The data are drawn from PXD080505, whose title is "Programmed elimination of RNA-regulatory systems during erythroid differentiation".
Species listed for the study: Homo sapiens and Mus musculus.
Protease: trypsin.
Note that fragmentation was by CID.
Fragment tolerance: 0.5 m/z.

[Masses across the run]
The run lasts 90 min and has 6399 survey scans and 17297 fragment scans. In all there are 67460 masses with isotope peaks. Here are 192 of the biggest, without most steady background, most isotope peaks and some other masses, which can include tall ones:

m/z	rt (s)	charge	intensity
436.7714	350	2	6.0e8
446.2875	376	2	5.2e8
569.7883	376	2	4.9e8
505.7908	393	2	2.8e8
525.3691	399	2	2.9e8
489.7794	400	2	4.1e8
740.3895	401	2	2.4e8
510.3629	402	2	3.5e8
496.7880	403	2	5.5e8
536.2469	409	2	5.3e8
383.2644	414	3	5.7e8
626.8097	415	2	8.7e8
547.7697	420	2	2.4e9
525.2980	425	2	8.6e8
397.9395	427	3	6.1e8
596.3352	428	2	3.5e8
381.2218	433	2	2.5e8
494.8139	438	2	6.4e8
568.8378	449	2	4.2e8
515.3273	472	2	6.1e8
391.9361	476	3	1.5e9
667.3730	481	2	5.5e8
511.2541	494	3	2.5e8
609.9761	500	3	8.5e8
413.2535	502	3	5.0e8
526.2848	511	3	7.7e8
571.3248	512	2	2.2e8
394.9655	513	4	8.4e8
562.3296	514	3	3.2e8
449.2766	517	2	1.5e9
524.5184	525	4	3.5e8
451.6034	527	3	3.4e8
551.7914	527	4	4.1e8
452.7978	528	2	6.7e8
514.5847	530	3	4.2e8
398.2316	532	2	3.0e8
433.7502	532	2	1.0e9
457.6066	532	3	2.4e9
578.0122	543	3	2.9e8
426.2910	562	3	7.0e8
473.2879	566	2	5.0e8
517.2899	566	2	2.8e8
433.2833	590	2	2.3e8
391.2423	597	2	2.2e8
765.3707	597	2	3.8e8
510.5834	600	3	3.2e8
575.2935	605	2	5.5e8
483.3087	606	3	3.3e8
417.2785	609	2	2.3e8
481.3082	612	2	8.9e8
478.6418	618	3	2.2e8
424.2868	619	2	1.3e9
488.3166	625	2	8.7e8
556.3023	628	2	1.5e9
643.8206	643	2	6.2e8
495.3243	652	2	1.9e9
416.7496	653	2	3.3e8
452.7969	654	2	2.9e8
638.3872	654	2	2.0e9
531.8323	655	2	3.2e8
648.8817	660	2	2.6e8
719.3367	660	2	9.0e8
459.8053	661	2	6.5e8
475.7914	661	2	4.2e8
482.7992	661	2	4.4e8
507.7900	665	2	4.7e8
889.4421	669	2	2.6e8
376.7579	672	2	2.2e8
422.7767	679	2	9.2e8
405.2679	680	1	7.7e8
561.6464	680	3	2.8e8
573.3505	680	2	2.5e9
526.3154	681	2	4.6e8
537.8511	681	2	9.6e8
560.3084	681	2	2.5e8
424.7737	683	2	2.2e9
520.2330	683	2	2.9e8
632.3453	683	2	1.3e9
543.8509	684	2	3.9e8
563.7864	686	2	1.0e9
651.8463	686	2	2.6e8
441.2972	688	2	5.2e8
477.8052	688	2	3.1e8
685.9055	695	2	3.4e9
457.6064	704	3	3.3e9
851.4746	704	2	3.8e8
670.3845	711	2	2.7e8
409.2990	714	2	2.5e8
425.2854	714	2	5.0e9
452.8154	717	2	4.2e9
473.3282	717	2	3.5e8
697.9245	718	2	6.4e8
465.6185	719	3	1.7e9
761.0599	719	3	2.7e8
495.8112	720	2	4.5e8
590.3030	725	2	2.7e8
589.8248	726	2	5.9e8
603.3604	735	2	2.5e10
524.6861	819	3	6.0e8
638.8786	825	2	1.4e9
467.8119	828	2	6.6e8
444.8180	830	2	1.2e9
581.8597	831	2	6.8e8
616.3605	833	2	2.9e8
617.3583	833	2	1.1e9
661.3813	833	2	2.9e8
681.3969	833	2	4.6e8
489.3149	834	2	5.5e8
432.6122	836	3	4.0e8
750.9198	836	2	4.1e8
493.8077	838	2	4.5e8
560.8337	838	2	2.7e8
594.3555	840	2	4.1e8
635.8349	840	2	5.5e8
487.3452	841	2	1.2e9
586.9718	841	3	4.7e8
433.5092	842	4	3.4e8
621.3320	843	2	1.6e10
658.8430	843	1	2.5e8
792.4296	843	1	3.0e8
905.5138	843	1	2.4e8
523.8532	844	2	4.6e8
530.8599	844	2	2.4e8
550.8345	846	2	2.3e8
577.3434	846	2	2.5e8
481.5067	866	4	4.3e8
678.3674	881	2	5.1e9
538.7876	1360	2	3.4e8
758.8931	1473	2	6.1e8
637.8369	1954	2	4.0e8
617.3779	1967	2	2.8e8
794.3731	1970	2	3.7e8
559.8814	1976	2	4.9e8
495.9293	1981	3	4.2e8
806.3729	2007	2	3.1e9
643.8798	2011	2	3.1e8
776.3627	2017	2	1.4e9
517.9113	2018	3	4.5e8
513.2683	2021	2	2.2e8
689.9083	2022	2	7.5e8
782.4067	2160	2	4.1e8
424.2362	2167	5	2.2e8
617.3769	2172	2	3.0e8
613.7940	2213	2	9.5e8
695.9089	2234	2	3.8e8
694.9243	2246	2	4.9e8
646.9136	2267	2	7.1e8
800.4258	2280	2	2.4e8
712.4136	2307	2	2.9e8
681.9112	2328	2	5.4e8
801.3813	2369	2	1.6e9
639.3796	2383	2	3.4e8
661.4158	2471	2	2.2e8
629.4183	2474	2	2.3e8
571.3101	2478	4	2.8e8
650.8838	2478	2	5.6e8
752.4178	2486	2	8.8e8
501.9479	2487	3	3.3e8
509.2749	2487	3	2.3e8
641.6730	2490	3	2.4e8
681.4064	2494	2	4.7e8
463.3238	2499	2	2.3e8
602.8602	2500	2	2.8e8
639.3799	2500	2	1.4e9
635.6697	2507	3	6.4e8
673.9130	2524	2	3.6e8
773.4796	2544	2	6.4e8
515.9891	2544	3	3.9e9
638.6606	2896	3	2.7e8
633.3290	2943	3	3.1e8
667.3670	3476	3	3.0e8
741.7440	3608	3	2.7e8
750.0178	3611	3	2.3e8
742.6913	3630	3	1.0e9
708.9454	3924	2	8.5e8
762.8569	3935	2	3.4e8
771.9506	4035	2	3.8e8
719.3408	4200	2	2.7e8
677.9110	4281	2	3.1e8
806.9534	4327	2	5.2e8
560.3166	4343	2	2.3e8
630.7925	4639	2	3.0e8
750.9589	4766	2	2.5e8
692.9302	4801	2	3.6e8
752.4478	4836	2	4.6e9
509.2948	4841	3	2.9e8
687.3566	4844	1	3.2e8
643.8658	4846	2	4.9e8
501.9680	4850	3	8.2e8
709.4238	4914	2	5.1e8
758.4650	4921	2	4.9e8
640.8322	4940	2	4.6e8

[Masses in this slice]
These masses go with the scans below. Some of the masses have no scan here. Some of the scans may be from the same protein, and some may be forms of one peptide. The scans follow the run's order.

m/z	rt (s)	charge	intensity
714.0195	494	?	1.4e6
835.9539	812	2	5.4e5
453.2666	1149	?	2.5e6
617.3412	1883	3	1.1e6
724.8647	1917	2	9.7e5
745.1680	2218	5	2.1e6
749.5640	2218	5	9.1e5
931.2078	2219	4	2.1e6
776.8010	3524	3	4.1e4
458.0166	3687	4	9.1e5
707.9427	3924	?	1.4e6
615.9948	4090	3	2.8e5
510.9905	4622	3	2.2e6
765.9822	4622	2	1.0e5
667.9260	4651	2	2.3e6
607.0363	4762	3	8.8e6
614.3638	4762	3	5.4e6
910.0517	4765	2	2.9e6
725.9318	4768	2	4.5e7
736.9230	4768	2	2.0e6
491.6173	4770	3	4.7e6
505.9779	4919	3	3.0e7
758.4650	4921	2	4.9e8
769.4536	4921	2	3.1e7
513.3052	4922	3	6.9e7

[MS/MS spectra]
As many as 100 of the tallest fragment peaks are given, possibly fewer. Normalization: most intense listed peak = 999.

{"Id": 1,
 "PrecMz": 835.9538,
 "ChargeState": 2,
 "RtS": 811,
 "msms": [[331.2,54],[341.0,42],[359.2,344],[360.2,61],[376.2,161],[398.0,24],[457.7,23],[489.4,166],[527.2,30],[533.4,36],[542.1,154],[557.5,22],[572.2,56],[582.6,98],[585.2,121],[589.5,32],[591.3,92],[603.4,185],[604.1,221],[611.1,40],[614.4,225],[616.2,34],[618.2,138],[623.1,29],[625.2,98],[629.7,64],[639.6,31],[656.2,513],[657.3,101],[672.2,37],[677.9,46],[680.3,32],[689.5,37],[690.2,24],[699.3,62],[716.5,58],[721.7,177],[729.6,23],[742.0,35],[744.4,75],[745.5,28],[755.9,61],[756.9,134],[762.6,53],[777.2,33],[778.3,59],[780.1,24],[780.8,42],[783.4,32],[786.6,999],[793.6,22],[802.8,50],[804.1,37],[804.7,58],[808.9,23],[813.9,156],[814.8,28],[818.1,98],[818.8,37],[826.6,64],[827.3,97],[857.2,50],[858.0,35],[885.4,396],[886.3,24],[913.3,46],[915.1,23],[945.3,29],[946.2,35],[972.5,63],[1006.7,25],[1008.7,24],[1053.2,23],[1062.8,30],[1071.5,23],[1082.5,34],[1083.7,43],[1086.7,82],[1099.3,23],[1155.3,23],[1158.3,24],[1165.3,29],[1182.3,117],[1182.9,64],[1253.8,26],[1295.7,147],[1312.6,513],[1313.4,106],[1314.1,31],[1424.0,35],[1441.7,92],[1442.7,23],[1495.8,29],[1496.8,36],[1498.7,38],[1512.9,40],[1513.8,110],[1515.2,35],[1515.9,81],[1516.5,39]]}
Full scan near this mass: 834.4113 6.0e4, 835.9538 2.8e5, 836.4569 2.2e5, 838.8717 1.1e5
Fragment assignments: y1 376.2, y2 489.4, y3 618.2, y4 689.5, y5 786.6, y7 972.5, y8 1086.7, y10 1312.6, b1 359.2, b3 585.2, b4 699.3, b6 885.4, b9 1182.3, a1 331.2, b10 or y10-NH3 1295.7, b1 iso1 360.2, b6 iso1 886.3
Best match: (tmt)-EPENGEPAEIK(tmt) (prob. 99%)
From: Spartin (Spart, Q8R1X6)

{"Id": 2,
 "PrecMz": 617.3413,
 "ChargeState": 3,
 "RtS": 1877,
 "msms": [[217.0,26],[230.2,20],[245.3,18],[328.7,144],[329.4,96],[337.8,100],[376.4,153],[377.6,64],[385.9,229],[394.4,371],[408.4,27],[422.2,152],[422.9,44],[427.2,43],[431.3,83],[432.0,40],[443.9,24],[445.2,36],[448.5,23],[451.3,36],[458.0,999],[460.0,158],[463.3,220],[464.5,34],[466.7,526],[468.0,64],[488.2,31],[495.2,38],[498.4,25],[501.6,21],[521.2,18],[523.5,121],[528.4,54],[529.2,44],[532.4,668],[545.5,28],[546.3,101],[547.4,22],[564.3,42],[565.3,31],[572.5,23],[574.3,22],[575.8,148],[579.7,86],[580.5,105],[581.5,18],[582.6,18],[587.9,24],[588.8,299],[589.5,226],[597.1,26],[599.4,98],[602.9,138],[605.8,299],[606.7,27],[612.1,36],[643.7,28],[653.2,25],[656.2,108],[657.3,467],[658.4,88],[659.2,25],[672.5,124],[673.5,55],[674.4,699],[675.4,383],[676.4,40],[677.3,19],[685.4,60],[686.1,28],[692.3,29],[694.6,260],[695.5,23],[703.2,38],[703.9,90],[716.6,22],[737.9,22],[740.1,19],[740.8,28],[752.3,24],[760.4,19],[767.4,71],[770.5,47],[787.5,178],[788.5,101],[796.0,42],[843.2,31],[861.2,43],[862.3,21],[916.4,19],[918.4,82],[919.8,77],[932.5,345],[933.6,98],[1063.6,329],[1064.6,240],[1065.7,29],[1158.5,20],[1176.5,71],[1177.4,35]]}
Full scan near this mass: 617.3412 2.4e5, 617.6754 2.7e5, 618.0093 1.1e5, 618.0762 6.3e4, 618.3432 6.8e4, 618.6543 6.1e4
Fragment assignments: y1 376.4, y2 463.3, y3 546.3, y4 674.4, y4++ 337.8, y5 787.5, y5++ 394.4, y6 918.4, y6++ 460.0, y7++ 495.2, y9++ 602.9, b5 760.4, b6++ 431.3, b7 932.5, b7++ 466.7, b8 1063.6, b8++ 532.4, b9++ 588.8, b11++ 694.6, y4-NH3 657.3, y5-NH3 770.5, b6-H2O++ 422.2, b7-H2O++ 458.0, b8-H2O++ 523.5, b9-H2O++ 579.7, y3 iso1 547.4, y4-NH3 iso1 658.4, y4 iso1 675.4, y5 iso1 788.5, b7 iso1 933.6, b8 iso1 1064.6
Best match: (tmt)-EVSTNTAMIQT(-h2o)SK(tmt) (prob. 70%); (tmt)-EVSTNTAMIQTS(-h2o)K(tmt) (prob. 5%)
The doubt is over which residue is modified.
From: Keratin, type I cytoskeletal 13 (KRT13, P13646, Homo sapiens) (or a close relative), a common contaminant, if the peptide is right

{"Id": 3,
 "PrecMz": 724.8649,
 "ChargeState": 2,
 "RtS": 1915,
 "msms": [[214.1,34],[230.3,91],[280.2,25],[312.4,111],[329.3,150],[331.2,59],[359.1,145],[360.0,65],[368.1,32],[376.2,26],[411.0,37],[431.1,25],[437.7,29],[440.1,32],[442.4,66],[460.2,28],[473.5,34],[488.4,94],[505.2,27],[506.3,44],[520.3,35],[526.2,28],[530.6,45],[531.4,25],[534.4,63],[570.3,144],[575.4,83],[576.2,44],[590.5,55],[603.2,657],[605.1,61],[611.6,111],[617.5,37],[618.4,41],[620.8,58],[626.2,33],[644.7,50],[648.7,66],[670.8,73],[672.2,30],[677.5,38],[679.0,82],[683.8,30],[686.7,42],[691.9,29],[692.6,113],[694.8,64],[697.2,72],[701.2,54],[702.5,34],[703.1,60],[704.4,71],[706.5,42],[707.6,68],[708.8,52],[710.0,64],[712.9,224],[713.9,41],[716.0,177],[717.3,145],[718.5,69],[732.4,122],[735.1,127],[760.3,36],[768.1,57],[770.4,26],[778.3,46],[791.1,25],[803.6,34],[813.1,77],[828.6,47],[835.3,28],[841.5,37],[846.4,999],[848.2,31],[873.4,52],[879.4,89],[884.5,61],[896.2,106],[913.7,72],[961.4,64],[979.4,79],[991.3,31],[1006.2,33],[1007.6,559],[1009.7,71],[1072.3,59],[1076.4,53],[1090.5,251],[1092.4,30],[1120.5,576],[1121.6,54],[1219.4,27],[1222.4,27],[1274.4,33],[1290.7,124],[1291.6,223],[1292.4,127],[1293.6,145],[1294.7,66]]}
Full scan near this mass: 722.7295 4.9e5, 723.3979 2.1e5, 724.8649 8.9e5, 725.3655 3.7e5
Fragment assignments: y3 329.3, y4 442.4, y5 570.3, y6 717.3, y7 846.4, y8 961.4, y9 1090.5, b1 359.1, b2 488.4, b3 603.2, b4 732.4, b5 879.4, b6 1007.6, b7 1120.5, y2-H2O 214.1, a1 331.2, a2 460.2, a3 575.4, a4 704.4, precursor-H2O++ 716.0, y6 iso1 718.5, b7 iso1 1121.6
Best match: (tmt)-EEDEFQIPGR (prob. 99%)
From: Spartin (Spart, Q8R1X6)

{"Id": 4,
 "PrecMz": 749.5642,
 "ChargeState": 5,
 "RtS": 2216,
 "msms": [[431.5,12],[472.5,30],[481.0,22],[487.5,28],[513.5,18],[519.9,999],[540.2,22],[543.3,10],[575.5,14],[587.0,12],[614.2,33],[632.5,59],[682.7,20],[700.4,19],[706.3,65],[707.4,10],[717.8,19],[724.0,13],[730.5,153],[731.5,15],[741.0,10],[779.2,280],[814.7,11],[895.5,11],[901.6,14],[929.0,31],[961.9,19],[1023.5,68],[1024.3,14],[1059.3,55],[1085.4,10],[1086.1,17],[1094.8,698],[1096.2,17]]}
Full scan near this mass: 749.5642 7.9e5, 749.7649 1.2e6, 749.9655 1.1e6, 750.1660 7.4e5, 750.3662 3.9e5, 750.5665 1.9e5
Fragment assignments: y3 614.2, y7++ 540.2, y9++ 632.5, y11++ 730.5, y12++ 779.2, y23+++ 929.0, b8++ 481.0, b17++ 1023.5, b18++ 1059.3, b19++ 1094.8
Best match: (tmt)-GSETSAVVTEEDDDDEDAAPPVIAPRPDHTK(tmt) and a sodium ion in place of a proton (+21.982 Da), position not fixed by the fragments (prob. 40%)
From: Serine/threonine-protein kinase PAK 2 (Pak2, Q8CIN4), if the peptide is right

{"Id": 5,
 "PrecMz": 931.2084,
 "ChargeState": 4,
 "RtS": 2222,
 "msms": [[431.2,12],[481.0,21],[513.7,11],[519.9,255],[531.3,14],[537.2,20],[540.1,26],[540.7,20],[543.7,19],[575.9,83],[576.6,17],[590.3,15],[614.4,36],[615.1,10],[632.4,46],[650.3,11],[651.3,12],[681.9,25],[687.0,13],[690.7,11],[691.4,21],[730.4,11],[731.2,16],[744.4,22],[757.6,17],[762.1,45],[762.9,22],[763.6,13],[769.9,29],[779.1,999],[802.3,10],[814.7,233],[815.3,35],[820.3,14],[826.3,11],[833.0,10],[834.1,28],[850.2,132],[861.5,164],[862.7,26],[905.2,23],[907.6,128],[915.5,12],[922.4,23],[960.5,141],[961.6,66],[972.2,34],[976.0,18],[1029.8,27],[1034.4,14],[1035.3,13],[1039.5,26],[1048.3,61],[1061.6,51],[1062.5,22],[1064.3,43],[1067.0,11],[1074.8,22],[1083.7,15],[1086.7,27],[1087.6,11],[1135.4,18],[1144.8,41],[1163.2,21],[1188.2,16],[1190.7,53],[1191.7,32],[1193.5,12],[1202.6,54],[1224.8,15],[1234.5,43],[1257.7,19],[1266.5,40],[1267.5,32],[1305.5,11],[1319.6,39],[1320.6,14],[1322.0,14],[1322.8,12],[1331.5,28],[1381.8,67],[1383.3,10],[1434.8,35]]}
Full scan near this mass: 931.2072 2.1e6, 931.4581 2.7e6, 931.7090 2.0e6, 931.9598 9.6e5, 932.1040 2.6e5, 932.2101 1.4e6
Fragment assignments: y3 614.4, y8++ 575.9, y9++ 632.4, y12++ 779.1, y13++ 814.7, y14++ 850.2, y15++ 907.6, y16++ 972.2, y17++ 1029.8, y19++ 1144.8, y23++ 1381.8, b5 691.4, b7 861.5, b8 960.5, b10 1190.7, b11 1319.6, b12 1434.8, b6-H2O 744.4, b7 iso1 862.7, b8 iso1 961.6, b10 iso1 1191.7, b11 iso1 1320.6
Best match: (tmt)-GSETSAVVTEEDDDDEDAAPPVIAPRPDHTK(tmt) (prob. 99%)
From: Serine/threonine-protein kinase PAK 2 (Pak2, Q8CIN4)

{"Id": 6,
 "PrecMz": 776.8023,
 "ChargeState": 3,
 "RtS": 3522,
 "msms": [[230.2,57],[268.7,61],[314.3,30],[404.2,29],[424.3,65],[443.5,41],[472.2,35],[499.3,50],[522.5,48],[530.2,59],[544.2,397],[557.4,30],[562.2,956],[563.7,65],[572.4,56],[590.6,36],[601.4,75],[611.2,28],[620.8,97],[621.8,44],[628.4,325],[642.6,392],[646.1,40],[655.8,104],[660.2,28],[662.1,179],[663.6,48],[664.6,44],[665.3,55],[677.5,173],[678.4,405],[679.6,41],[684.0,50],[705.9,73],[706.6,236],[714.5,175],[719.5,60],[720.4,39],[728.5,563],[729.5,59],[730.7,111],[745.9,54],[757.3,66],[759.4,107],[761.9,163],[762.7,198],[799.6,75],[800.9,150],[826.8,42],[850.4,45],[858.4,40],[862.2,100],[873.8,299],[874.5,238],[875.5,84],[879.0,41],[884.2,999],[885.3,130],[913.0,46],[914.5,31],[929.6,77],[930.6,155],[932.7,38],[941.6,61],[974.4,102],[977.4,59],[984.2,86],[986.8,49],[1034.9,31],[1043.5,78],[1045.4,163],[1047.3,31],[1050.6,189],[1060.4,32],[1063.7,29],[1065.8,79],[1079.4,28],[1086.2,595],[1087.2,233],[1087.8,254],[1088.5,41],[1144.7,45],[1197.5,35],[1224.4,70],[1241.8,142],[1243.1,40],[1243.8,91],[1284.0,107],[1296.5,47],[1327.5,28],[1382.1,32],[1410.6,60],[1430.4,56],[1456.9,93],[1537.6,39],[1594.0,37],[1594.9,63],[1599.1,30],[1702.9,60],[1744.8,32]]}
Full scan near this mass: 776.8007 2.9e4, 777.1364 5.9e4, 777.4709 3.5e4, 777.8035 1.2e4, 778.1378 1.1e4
Fragment assignments: y2 562.2, y3 677.5, y5 873.8, y6 974.4, y8 1144.7, y9 1241.8, y10 1599.1, y13++ 929.6, b3 572.4, b5 730.7, b6 1087.8, b8 1284.0, b8++ 642.6, b9++ 678.4, b10++ 728.5, b12++ 826.8, b13++ 884.2, y4-NH3 759.4, a2 443.5
Best match: (tmt)-QLTGTK(tmt)PVATPVDWK(tmt) (prob. 99%)
From: Peroxiredoxin-6 (Prdx6, O08709)

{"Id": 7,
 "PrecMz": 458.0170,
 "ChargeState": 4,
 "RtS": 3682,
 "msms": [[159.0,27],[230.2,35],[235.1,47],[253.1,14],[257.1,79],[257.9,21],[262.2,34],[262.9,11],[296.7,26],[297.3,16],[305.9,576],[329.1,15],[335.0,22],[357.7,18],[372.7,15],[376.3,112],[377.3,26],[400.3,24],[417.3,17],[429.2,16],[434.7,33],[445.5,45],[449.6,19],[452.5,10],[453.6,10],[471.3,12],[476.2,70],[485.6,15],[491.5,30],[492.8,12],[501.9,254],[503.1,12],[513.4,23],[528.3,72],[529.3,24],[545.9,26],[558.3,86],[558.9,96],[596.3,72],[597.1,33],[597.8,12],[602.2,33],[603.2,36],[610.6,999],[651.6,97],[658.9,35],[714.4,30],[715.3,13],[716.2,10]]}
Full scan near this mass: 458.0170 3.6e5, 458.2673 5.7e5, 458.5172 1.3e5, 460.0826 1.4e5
Fragment assignments: y1 376.3, y2 513.4, y3++ 305.9, y5++ 445.5, y6++ 501.9, y7++ 558.3, y8++ 651.6, b2 400.3, b3 528.3, b4 714.4, b9++ 658.9, b8++ or y3 610.6, immonium W 159.0, y1 iso1 377.3, b3 iso1 529.3, b4 iso1 715.3
Best match: (tmt)-VAQWLIQEPHK(tmt) and a sodium ion in place of a proton (+21.982 Da), position not fixed by the fragments (prob. 90%)
From: Adenosine kinase (Adk, P55264)

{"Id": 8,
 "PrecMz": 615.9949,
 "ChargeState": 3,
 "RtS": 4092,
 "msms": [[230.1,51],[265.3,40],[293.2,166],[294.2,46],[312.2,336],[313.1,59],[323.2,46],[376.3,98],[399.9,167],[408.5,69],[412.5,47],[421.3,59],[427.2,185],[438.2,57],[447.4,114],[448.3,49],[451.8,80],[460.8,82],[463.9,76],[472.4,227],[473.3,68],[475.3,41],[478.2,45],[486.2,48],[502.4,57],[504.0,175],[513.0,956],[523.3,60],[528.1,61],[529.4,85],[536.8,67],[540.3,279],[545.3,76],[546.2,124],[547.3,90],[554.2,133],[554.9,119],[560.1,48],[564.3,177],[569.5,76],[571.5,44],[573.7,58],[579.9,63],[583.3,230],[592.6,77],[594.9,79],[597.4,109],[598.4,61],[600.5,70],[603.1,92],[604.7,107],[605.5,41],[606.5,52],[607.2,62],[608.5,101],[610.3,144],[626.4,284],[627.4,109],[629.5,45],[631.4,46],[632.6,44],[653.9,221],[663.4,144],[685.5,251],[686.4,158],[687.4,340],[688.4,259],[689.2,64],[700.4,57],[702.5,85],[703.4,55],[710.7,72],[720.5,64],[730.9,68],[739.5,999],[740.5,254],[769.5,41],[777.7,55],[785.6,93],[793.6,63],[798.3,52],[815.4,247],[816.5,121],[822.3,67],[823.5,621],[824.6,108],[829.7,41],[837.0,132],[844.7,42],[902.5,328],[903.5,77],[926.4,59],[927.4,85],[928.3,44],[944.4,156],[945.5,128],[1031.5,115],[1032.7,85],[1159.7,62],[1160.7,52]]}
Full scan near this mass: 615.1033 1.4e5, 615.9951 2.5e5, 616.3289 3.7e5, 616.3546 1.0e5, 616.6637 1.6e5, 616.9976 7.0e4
Fragment assignments: y2 312.2, y3 427.2, y4 540.3, y5 687.4, y6 815.4, y6++ 408.5, y7 944.4, y8++ 554.2, b2 472.4, b3 569.5, b4 626.4, b5 739.5, b6 902.5, b6++ 451.8, b7 1031.5, b8 1159.7, b9++ 653.9, y4-NH3 523.3, precursor-H2O+++ 610.3, b2 iso1 473.3, b4 iso1 627.4, b5 iso1 740.5, y6 iso1 816.5, b6 iso1 903.5, b7 iso1 1032.7, b8 iso1 1160.7
Best match: (tmt)-IEPGLYEQFIDHR (prob. 99%)
From: A-kinase anchor protein 7 isoform gamma (Akap7, Q7TN79)

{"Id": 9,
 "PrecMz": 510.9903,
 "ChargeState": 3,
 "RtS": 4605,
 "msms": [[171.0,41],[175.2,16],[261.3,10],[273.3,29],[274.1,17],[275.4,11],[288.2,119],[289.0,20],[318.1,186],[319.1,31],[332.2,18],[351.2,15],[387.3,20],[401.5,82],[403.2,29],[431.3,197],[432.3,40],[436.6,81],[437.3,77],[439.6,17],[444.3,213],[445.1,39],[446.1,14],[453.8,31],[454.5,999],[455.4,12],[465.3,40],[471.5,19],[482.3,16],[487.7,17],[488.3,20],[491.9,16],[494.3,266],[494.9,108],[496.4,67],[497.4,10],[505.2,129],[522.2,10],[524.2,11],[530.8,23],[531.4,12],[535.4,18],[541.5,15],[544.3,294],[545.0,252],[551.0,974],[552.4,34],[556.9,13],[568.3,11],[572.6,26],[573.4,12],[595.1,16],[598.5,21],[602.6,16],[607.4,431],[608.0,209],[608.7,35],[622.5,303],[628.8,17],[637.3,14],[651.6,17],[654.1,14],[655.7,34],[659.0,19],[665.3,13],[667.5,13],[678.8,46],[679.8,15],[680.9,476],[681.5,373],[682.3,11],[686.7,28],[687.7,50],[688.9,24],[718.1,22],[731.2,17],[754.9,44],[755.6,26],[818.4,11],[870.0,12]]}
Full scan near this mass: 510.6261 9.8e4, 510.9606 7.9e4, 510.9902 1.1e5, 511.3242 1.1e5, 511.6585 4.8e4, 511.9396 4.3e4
Fragment assignments: y2 288.2, y4 444.3, y5++ 401.5, y6++ 436.6, y7++ 494.3, y8++ 551.0, y9++ 607.4, y10++ 680.9, y10+++ 454.5, b2 171.0, b3 318.1, b4 431.3, b10++ 622.5, b11++ 678.8, y9-H2O++ 598.5, b5 or b8++ 544.3, precursor-H2O+++ 505.2, b4 iso1 432.3, y4 iso1 445.1
Best match: GLFIIDAK(tmt)GVLR (prob. 99%)
From: Peroxiredoxin-2 (Prdx2, Q61171)

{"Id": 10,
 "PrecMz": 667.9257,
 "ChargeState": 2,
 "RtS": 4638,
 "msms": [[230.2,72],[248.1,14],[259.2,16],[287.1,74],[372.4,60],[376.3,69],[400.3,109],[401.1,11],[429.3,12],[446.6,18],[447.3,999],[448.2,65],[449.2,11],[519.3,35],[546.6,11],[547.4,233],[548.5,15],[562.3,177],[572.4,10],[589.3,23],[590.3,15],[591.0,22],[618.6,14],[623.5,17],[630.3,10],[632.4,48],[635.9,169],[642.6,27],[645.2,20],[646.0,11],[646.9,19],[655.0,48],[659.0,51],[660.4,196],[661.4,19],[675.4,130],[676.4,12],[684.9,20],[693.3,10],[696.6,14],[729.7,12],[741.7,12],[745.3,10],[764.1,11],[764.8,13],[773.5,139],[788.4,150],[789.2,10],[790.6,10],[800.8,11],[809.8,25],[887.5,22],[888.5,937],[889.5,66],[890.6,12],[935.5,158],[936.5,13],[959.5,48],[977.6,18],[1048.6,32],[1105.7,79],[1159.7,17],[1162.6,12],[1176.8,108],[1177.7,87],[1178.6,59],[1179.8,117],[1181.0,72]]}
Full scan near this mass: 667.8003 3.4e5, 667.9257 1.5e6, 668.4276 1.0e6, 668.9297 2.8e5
Fragment assignments: y1 376.3, y2 447.3, y3 562.3, y4 675.4, y5 788.4, y6 935.5, y7 1048.6, b1 287.1, b2 400.3, b3 547.4, b4 660.4, b5 773.5, b6 888.5, b7 959.5, b4-H2O 642.6, a2 372.4, a3 519.3, a4 632.4, precursor-H2O++ 659.0, b2 iso1 401.1, y2 iso1 448.2, b3 iso1 548.5, b4 iso1 661.4, y4 iso1 676.4, y5 iso1 789.2, b6 iso1 889.5, y6 iso1 936.5
Best match: (tmt)-GLFIIDAK(tmt) (prob. 99%)
From: Peroxiredoxin-2 (Prdx2, Q61171)

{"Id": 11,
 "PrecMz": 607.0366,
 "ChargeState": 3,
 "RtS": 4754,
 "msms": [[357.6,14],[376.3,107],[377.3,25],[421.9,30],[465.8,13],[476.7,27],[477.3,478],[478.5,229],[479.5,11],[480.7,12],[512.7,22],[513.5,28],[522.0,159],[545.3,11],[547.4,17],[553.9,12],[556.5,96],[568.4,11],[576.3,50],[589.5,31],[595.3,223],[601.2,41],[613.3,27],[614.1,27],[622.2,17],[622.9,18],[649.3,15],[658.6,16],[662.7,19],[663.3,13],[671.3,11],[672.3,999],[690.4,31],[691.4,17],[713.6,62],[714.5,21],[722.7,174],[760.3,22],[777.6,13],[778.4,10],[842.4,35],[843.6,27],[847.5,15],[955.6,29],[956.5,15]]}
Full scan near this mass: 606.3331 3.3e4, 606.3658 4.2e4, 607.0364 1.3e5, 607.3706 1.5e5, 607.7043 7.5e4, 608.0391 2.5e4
Fragment assignments: y1 376.3, y2 477.3, y3 576.3, y4 690.4, b6 842.4, b6++ 421.9, b7 955.6, b8++ 522.0, b11++ 672.3, b12++ 722.7, b9-H2O++ 556.5, b10-H2O++ 613.3, precursor-H2O+++ 601.2, y1 iso1 377.3, y4 iso1 691.4, b7 iso1 956.5
Best match: (tmt)-ALSLVELSSNVTK(tmt) (prob. 99%)
From: Non-SMC condensin I complex, subunit G (Ncapg, E9PWG6)

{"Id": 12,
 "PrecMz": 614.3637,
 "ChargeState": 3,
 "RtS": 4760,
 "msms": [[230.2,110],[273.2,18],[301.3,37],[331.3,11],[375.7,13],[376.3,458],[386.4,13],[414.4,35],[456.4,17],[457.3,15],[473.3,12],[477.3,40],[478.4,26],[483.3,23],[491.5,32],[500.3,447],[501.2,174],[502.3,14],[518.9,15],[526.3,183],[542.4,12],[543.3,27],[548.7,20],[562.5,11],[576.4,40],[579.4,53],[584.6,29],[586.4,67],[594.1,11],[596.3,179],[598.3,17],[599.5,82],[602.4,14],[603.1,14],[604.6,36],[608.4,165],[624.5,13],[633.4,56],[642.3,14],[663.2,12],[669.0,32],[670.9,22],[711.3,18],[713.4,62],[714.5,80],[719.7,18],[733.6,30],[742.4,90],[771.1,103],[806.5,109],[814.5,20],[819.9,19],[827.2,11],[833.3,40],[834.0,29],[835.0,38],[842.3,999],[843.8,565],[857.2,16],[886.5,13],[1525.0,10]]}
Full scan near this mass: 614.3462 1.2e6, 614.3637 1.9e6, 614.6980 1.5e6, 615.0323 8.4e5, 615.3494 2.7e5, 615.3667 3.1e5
Fragment assignments: none made
Best match: none found

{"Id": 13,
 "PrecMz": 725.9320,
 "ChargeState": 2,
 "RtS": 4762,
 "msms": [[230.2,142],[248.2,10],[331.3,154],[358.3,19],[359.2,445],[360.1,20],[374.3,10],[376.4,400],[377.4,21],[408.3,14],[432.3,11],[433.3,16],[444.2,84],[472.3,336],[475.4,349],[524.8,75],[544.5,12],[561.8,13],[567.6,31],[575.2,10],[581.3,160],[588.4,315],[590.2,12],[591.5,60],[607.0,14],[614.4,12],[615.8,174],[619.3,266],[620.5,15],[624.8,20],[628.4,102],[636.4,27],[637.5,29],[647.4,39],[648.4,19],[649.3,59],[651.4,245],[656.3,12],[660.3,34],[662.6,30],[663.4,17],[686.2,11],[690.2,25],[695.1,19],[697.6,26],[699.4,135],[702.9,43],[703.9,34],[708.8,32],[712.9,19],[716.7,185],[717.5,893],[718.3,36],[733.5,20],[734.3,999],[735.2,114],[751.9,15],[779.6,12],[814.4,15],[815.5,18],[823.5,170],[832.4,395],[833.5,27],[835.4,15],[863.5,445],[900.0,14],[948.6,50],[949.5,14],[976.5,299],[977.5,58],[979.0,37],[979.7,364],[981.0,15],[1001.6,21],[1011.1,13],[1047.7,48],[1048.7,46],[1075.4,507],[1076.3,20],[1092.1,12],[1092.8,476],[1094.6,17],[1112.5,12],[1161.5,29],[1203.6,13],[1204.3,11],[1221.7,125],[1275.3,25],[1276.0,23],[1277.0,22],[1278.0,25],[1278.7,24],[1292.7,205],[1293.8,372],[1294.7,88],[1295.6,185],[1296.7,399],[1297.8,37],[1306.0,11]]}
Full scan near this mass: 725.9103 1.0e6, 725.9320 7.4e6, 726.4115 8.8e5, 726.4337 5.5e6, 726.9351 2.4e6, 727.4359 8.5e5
Fragment assignments: y1 376.4, y2 475.4, y3 588.4, y4 717.5, y5 832.4, y6 979.7, b1 359.2, b2 472.3, b3 619.3, b4 734.3, b5 863.5, b6 976.5, b7 1075.4, y4-H2O 699.4, a1 331.3, a2 444.2, a3 591.5, a6 948.6, a7 1047.7, precursor-H2O++ 716.7, b1 iso1 360.1, y1 iso1 377.4, b3 iso1 620.5, y4 iso1 718.3, b4 iso1 735.2, y5 iso1 833.5, b6 iso1 977.5, b7 iso1 1076.3
Best match: (tmt)-ELFDELVK(tmt) (prob. 99%)
From: Adenosine kinase (Adk, P55264)

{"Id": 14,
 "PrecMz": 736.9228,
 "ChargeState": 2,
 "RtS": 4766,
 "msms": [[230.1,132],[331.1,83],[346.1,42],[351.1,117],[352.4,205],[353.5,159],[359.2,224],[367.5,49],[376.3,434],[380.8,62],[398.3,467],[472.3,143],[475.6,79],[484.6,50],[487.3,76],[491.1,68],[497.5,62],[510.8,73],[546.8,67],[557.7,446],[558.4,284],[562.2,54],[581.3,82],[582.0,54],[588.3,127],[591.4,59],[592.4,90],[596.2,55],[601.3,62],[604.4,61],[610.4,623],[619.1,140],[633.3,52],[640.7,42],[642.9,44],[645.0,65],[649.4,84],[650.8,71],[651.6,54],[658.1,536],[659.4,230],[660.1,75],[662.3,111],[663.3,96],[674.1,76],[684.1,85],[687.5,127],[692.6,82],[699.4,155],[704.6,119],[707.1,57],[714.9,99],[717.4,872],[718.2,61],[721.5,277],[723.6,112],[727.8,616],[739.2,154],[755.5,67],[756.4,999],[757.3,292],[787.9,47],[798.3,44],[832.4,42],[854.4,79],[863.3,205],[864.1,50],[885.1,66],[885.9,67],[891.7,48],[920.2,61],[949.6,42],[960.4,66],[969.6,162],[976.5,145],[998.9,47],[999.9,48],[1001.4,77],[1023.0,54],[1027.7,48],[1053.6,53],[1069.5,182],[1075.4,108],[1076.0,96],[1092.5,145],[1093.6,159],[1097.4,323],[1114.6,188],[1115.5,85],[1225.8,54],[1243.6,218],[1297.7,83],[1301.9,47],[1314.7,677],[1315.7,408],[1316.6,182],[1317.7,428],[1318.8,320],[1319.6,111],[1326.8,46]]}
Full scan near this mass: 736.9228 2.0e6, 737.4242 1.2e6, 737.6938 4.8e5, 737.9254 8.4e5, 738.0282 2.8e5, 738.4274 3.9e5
Compared with scan 13, this peptide measures about 21.98 Da heavier. The peaks in common include scan 13's b1, b2, y1, y3 and y4. Moved by the same mass: scan 13's b4 to 756.4, b7 to 1097.4, y5 to 854.4.
Fragment assignments: y1 376.3, y3 588.3, y4 717.4, y5 854.4, y7 1114.6, y7++ 557.7, b1 359.2, b2 472.3, b4 756.4, b7 1097.4, b3-H2O 601.3, a1 331.1, a3 591.4, a7 1069.5, precursor-H2O++ 727.8, b4 iso1 757.3, y7 iso1 1115.5
Best match: (tmt)-ELFDELVK(tmt), carrying a sodium ion in place of a proton (+21.982 Da) at an undetermined site (prob. 90%)
From: Adenosine kinase (Adk, P55264)

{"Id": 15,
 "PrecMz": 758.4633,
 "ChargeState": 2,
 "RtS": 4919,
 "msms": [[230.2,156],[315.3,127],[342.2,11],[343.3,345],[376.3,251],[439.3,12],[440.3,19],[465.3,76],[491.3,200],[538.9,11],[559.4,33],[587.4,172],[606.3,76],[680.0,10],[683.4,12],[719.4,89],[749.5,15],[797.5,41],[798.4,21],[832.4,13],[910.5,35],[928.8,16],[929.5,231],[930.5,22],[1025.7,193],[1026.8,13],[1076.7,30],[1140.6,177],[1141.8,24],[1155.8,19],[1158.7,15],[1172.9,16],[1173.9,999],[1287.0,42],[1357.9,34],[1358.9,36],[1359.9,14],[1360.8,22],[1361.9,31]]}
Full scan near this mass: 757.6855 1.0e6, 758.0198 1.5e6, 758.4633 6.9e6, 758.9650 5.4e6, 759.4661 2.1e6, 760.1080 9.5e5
Fragment assignments: y1 376.3, y2 491.3, y3 606.3, y4 719.4, y6 929.5, y6++ 465.3, y7 1076.7, y8 1173.9, b1 343.3, b2 440.3, b3 587.4, b5 797.5, b6 910.5, b7 1025.7, b8 1140.6, a1 315.3, a3 559.4, b5 iso1 798.4, y6 iso1 930.5, b7 iso1 1026.8, b8 iso1 1141.8
Best match: (tmt)-LPFPIIDDK(tmt) (prob. 99%)
From: Peroxiredoxin-6 (Prdx6, O08709)

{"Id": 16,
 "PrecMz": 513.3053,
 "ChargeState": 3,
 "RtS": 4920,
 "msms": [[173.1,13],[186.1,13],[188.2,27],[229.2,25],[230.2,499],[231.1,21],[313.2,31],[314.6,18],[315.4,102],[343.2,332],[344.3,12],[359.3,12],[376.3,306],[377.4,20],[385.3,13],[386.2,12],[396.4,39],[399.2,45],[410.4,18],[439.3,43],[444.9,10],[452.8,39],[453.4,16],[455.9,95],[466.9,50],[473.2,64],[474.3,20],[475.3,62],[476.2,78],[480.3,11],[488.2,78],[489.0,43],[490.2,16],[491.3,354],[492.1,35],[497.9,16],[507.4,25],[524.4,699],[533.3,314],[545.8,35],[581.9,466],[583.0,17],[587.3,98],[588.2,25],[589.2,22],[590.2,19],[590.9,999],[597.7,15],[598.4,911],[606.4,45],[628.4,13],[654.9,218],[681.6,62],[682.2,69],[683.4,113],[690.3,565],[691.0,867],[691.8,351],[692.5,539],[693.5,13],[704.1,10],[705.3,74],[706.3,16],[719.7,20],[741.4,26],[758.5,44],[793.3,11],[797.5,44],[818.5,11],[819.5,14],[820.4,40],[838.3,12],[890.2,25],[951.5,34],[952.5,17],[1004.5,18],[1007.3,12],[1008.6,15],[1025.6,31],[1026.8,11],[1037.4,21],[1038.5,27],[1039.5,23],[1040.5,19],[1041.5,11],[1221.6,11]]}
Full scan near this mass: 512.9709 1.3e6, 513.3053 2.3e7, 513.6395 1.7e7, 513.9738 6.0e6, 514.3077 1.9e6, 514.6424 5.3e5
Relative to scan 15, this peptide measures about 21.98 Da heavier. Shared peaks include that scan's b1, b3, b5, y1 and y2. Moved by the same mass, divided by the ion's charge: scan 15's y4 to 741.4, y6 to 951.5, y6++ to 476.2.
Fragment assignments: y1 376.3, y2 491.3, y4 741.4, y6 951.5, y6++ 476.2, y8++ 598.4, b1 343.2, b3 587.3, b5 797.5, b5++ 399.2, b6++ 455.9, b7++ 524.4, b8++ 581.9, y2-H2O 473.2, precursor-H2O+++ 507.4, y1 iso1 377.4, y2 iso1 492.1, b3 iso1 588.2, y6 iso1 952.5
Best match: (tmt)-LPFPIIDDK(tmt) + a sodium ion in place of a proton (+21.982 Da) (site open) (prob. 90%)
From: Peroxiredoxin-6 (Prdx6, O08709)

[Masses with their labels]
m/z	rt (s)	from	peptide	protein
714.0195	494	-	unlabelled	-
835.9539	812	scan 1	(tmt)-EPENGEPAEIK(tmt)	Spart
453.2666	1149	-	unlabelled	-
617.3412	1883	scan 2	(tmt)-EVSTNTAMIQT(-h2o)SK(tmt) (uncertain)	KRT13 of Homo sapiens (or a close relative), a contaminant, if the peptide is right
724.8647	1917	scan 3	(tmt)-EEDEFQIPGR	Spart
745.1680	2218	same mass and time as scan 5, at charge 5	(tmt)-GSETSAVVTEEDDDDEDAAPPVIAPRPDHTK(tmt)	Pak2
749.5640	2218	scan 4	(tmt)-GSETSAVVTEEDDDDEDAAPPVIAPRPDHTK(tmt) and a sodium ion in place of a proton (+21.982 Da), position not fixed by the fragments (only a guess)	Pak2, if the peptide is right
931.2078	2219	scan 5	(tmt)-GSETSAVVTEEDDDDEDAAPPVIAPRPDHTK(tmt)	Pak2
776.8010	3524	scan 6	(tmt)-QLTGTK(tmt)PVATPVDWK(tmt)	Prdx6
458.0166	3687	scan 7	(tmt)-VAQWLIQEPHK(tmt) with a sodium ion in place of a proton (+21.982 Da); the site is not settled	Adk
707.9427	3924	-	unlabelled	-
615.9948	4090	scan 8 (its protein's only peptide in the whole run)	(tmt)-IEPGLYEQFIDHR	Akap7 (rests on one peptide)
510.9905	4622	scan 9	GLFIIDAK(tmt)GVLR	Prdx2
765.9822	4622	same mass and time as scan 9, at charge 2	GLFIIDAK(tmt)GVLR	Prdx2
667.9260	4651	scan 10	(tmt)-GLFIIDAK(tmt)	Prdx2
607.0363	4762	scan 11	(tmt)-ALSLVELSSNVTK(tmt)	Ncapg
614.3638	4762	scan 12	unlabelled	-
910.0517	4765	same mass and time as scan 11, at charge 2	(tmt)-ALSLVELSSNVTK(tmt)	Ncapg
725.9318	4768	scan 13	(tmt)-ELFDELVK(tmt)	Adk
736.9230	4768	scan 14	(tmt)-ELFDELVK(tmt) and a sodium ion in place of a proton (+21.982 Da), position not fixed by the fragments	Adk
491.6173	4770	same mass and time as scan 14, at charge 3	(tmt)-ELFDELVK(tmt) + a sodium ion in place of a proton (+21.982 Da) (site open)	Adk
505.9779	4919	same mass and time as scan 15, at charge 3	(tmt)-LPFPIIDDK(tmt)	Prdx6
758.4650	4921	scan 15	(tmt)-LPFPIIDDK(tmt)	Prdx6
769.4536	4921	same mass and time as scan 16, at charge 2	(tmt)-LPFPIIDDK(tmt) + a sodium ion in place of a proton (+21.982 Da) (site open)	Prdx6
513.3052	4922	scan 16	(tmt)-LPFPIIDDK(tmt) with a sodium ion in place of a proton (+21.982 Da) (unlocalised)	Prdx6

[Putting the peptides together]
- Scans 1 and 3: 2 peptides of Spartin (Spart, Q8R1X6). These scans cover residues 4-14 and 342-351 of its 671 residues.
- Scans 6, 15 and 16: 2 peptides of Peroxiredoxin-6 (Prdx6, O08709). These scans cover residues 98-106 and 168-182 of its 224 residues.
- Scans 7, 13 and 14: 2 peptides of Adenosine kinase (Adk, P55264). These scans cover residues 63-70 and 88-98 of its 361 residues.
- Scans 9 and 10: 2 peptides of Peroxiredoxin-2 (Prdx2, Q61171). These scans cover residues 128-139 of its 198 residues.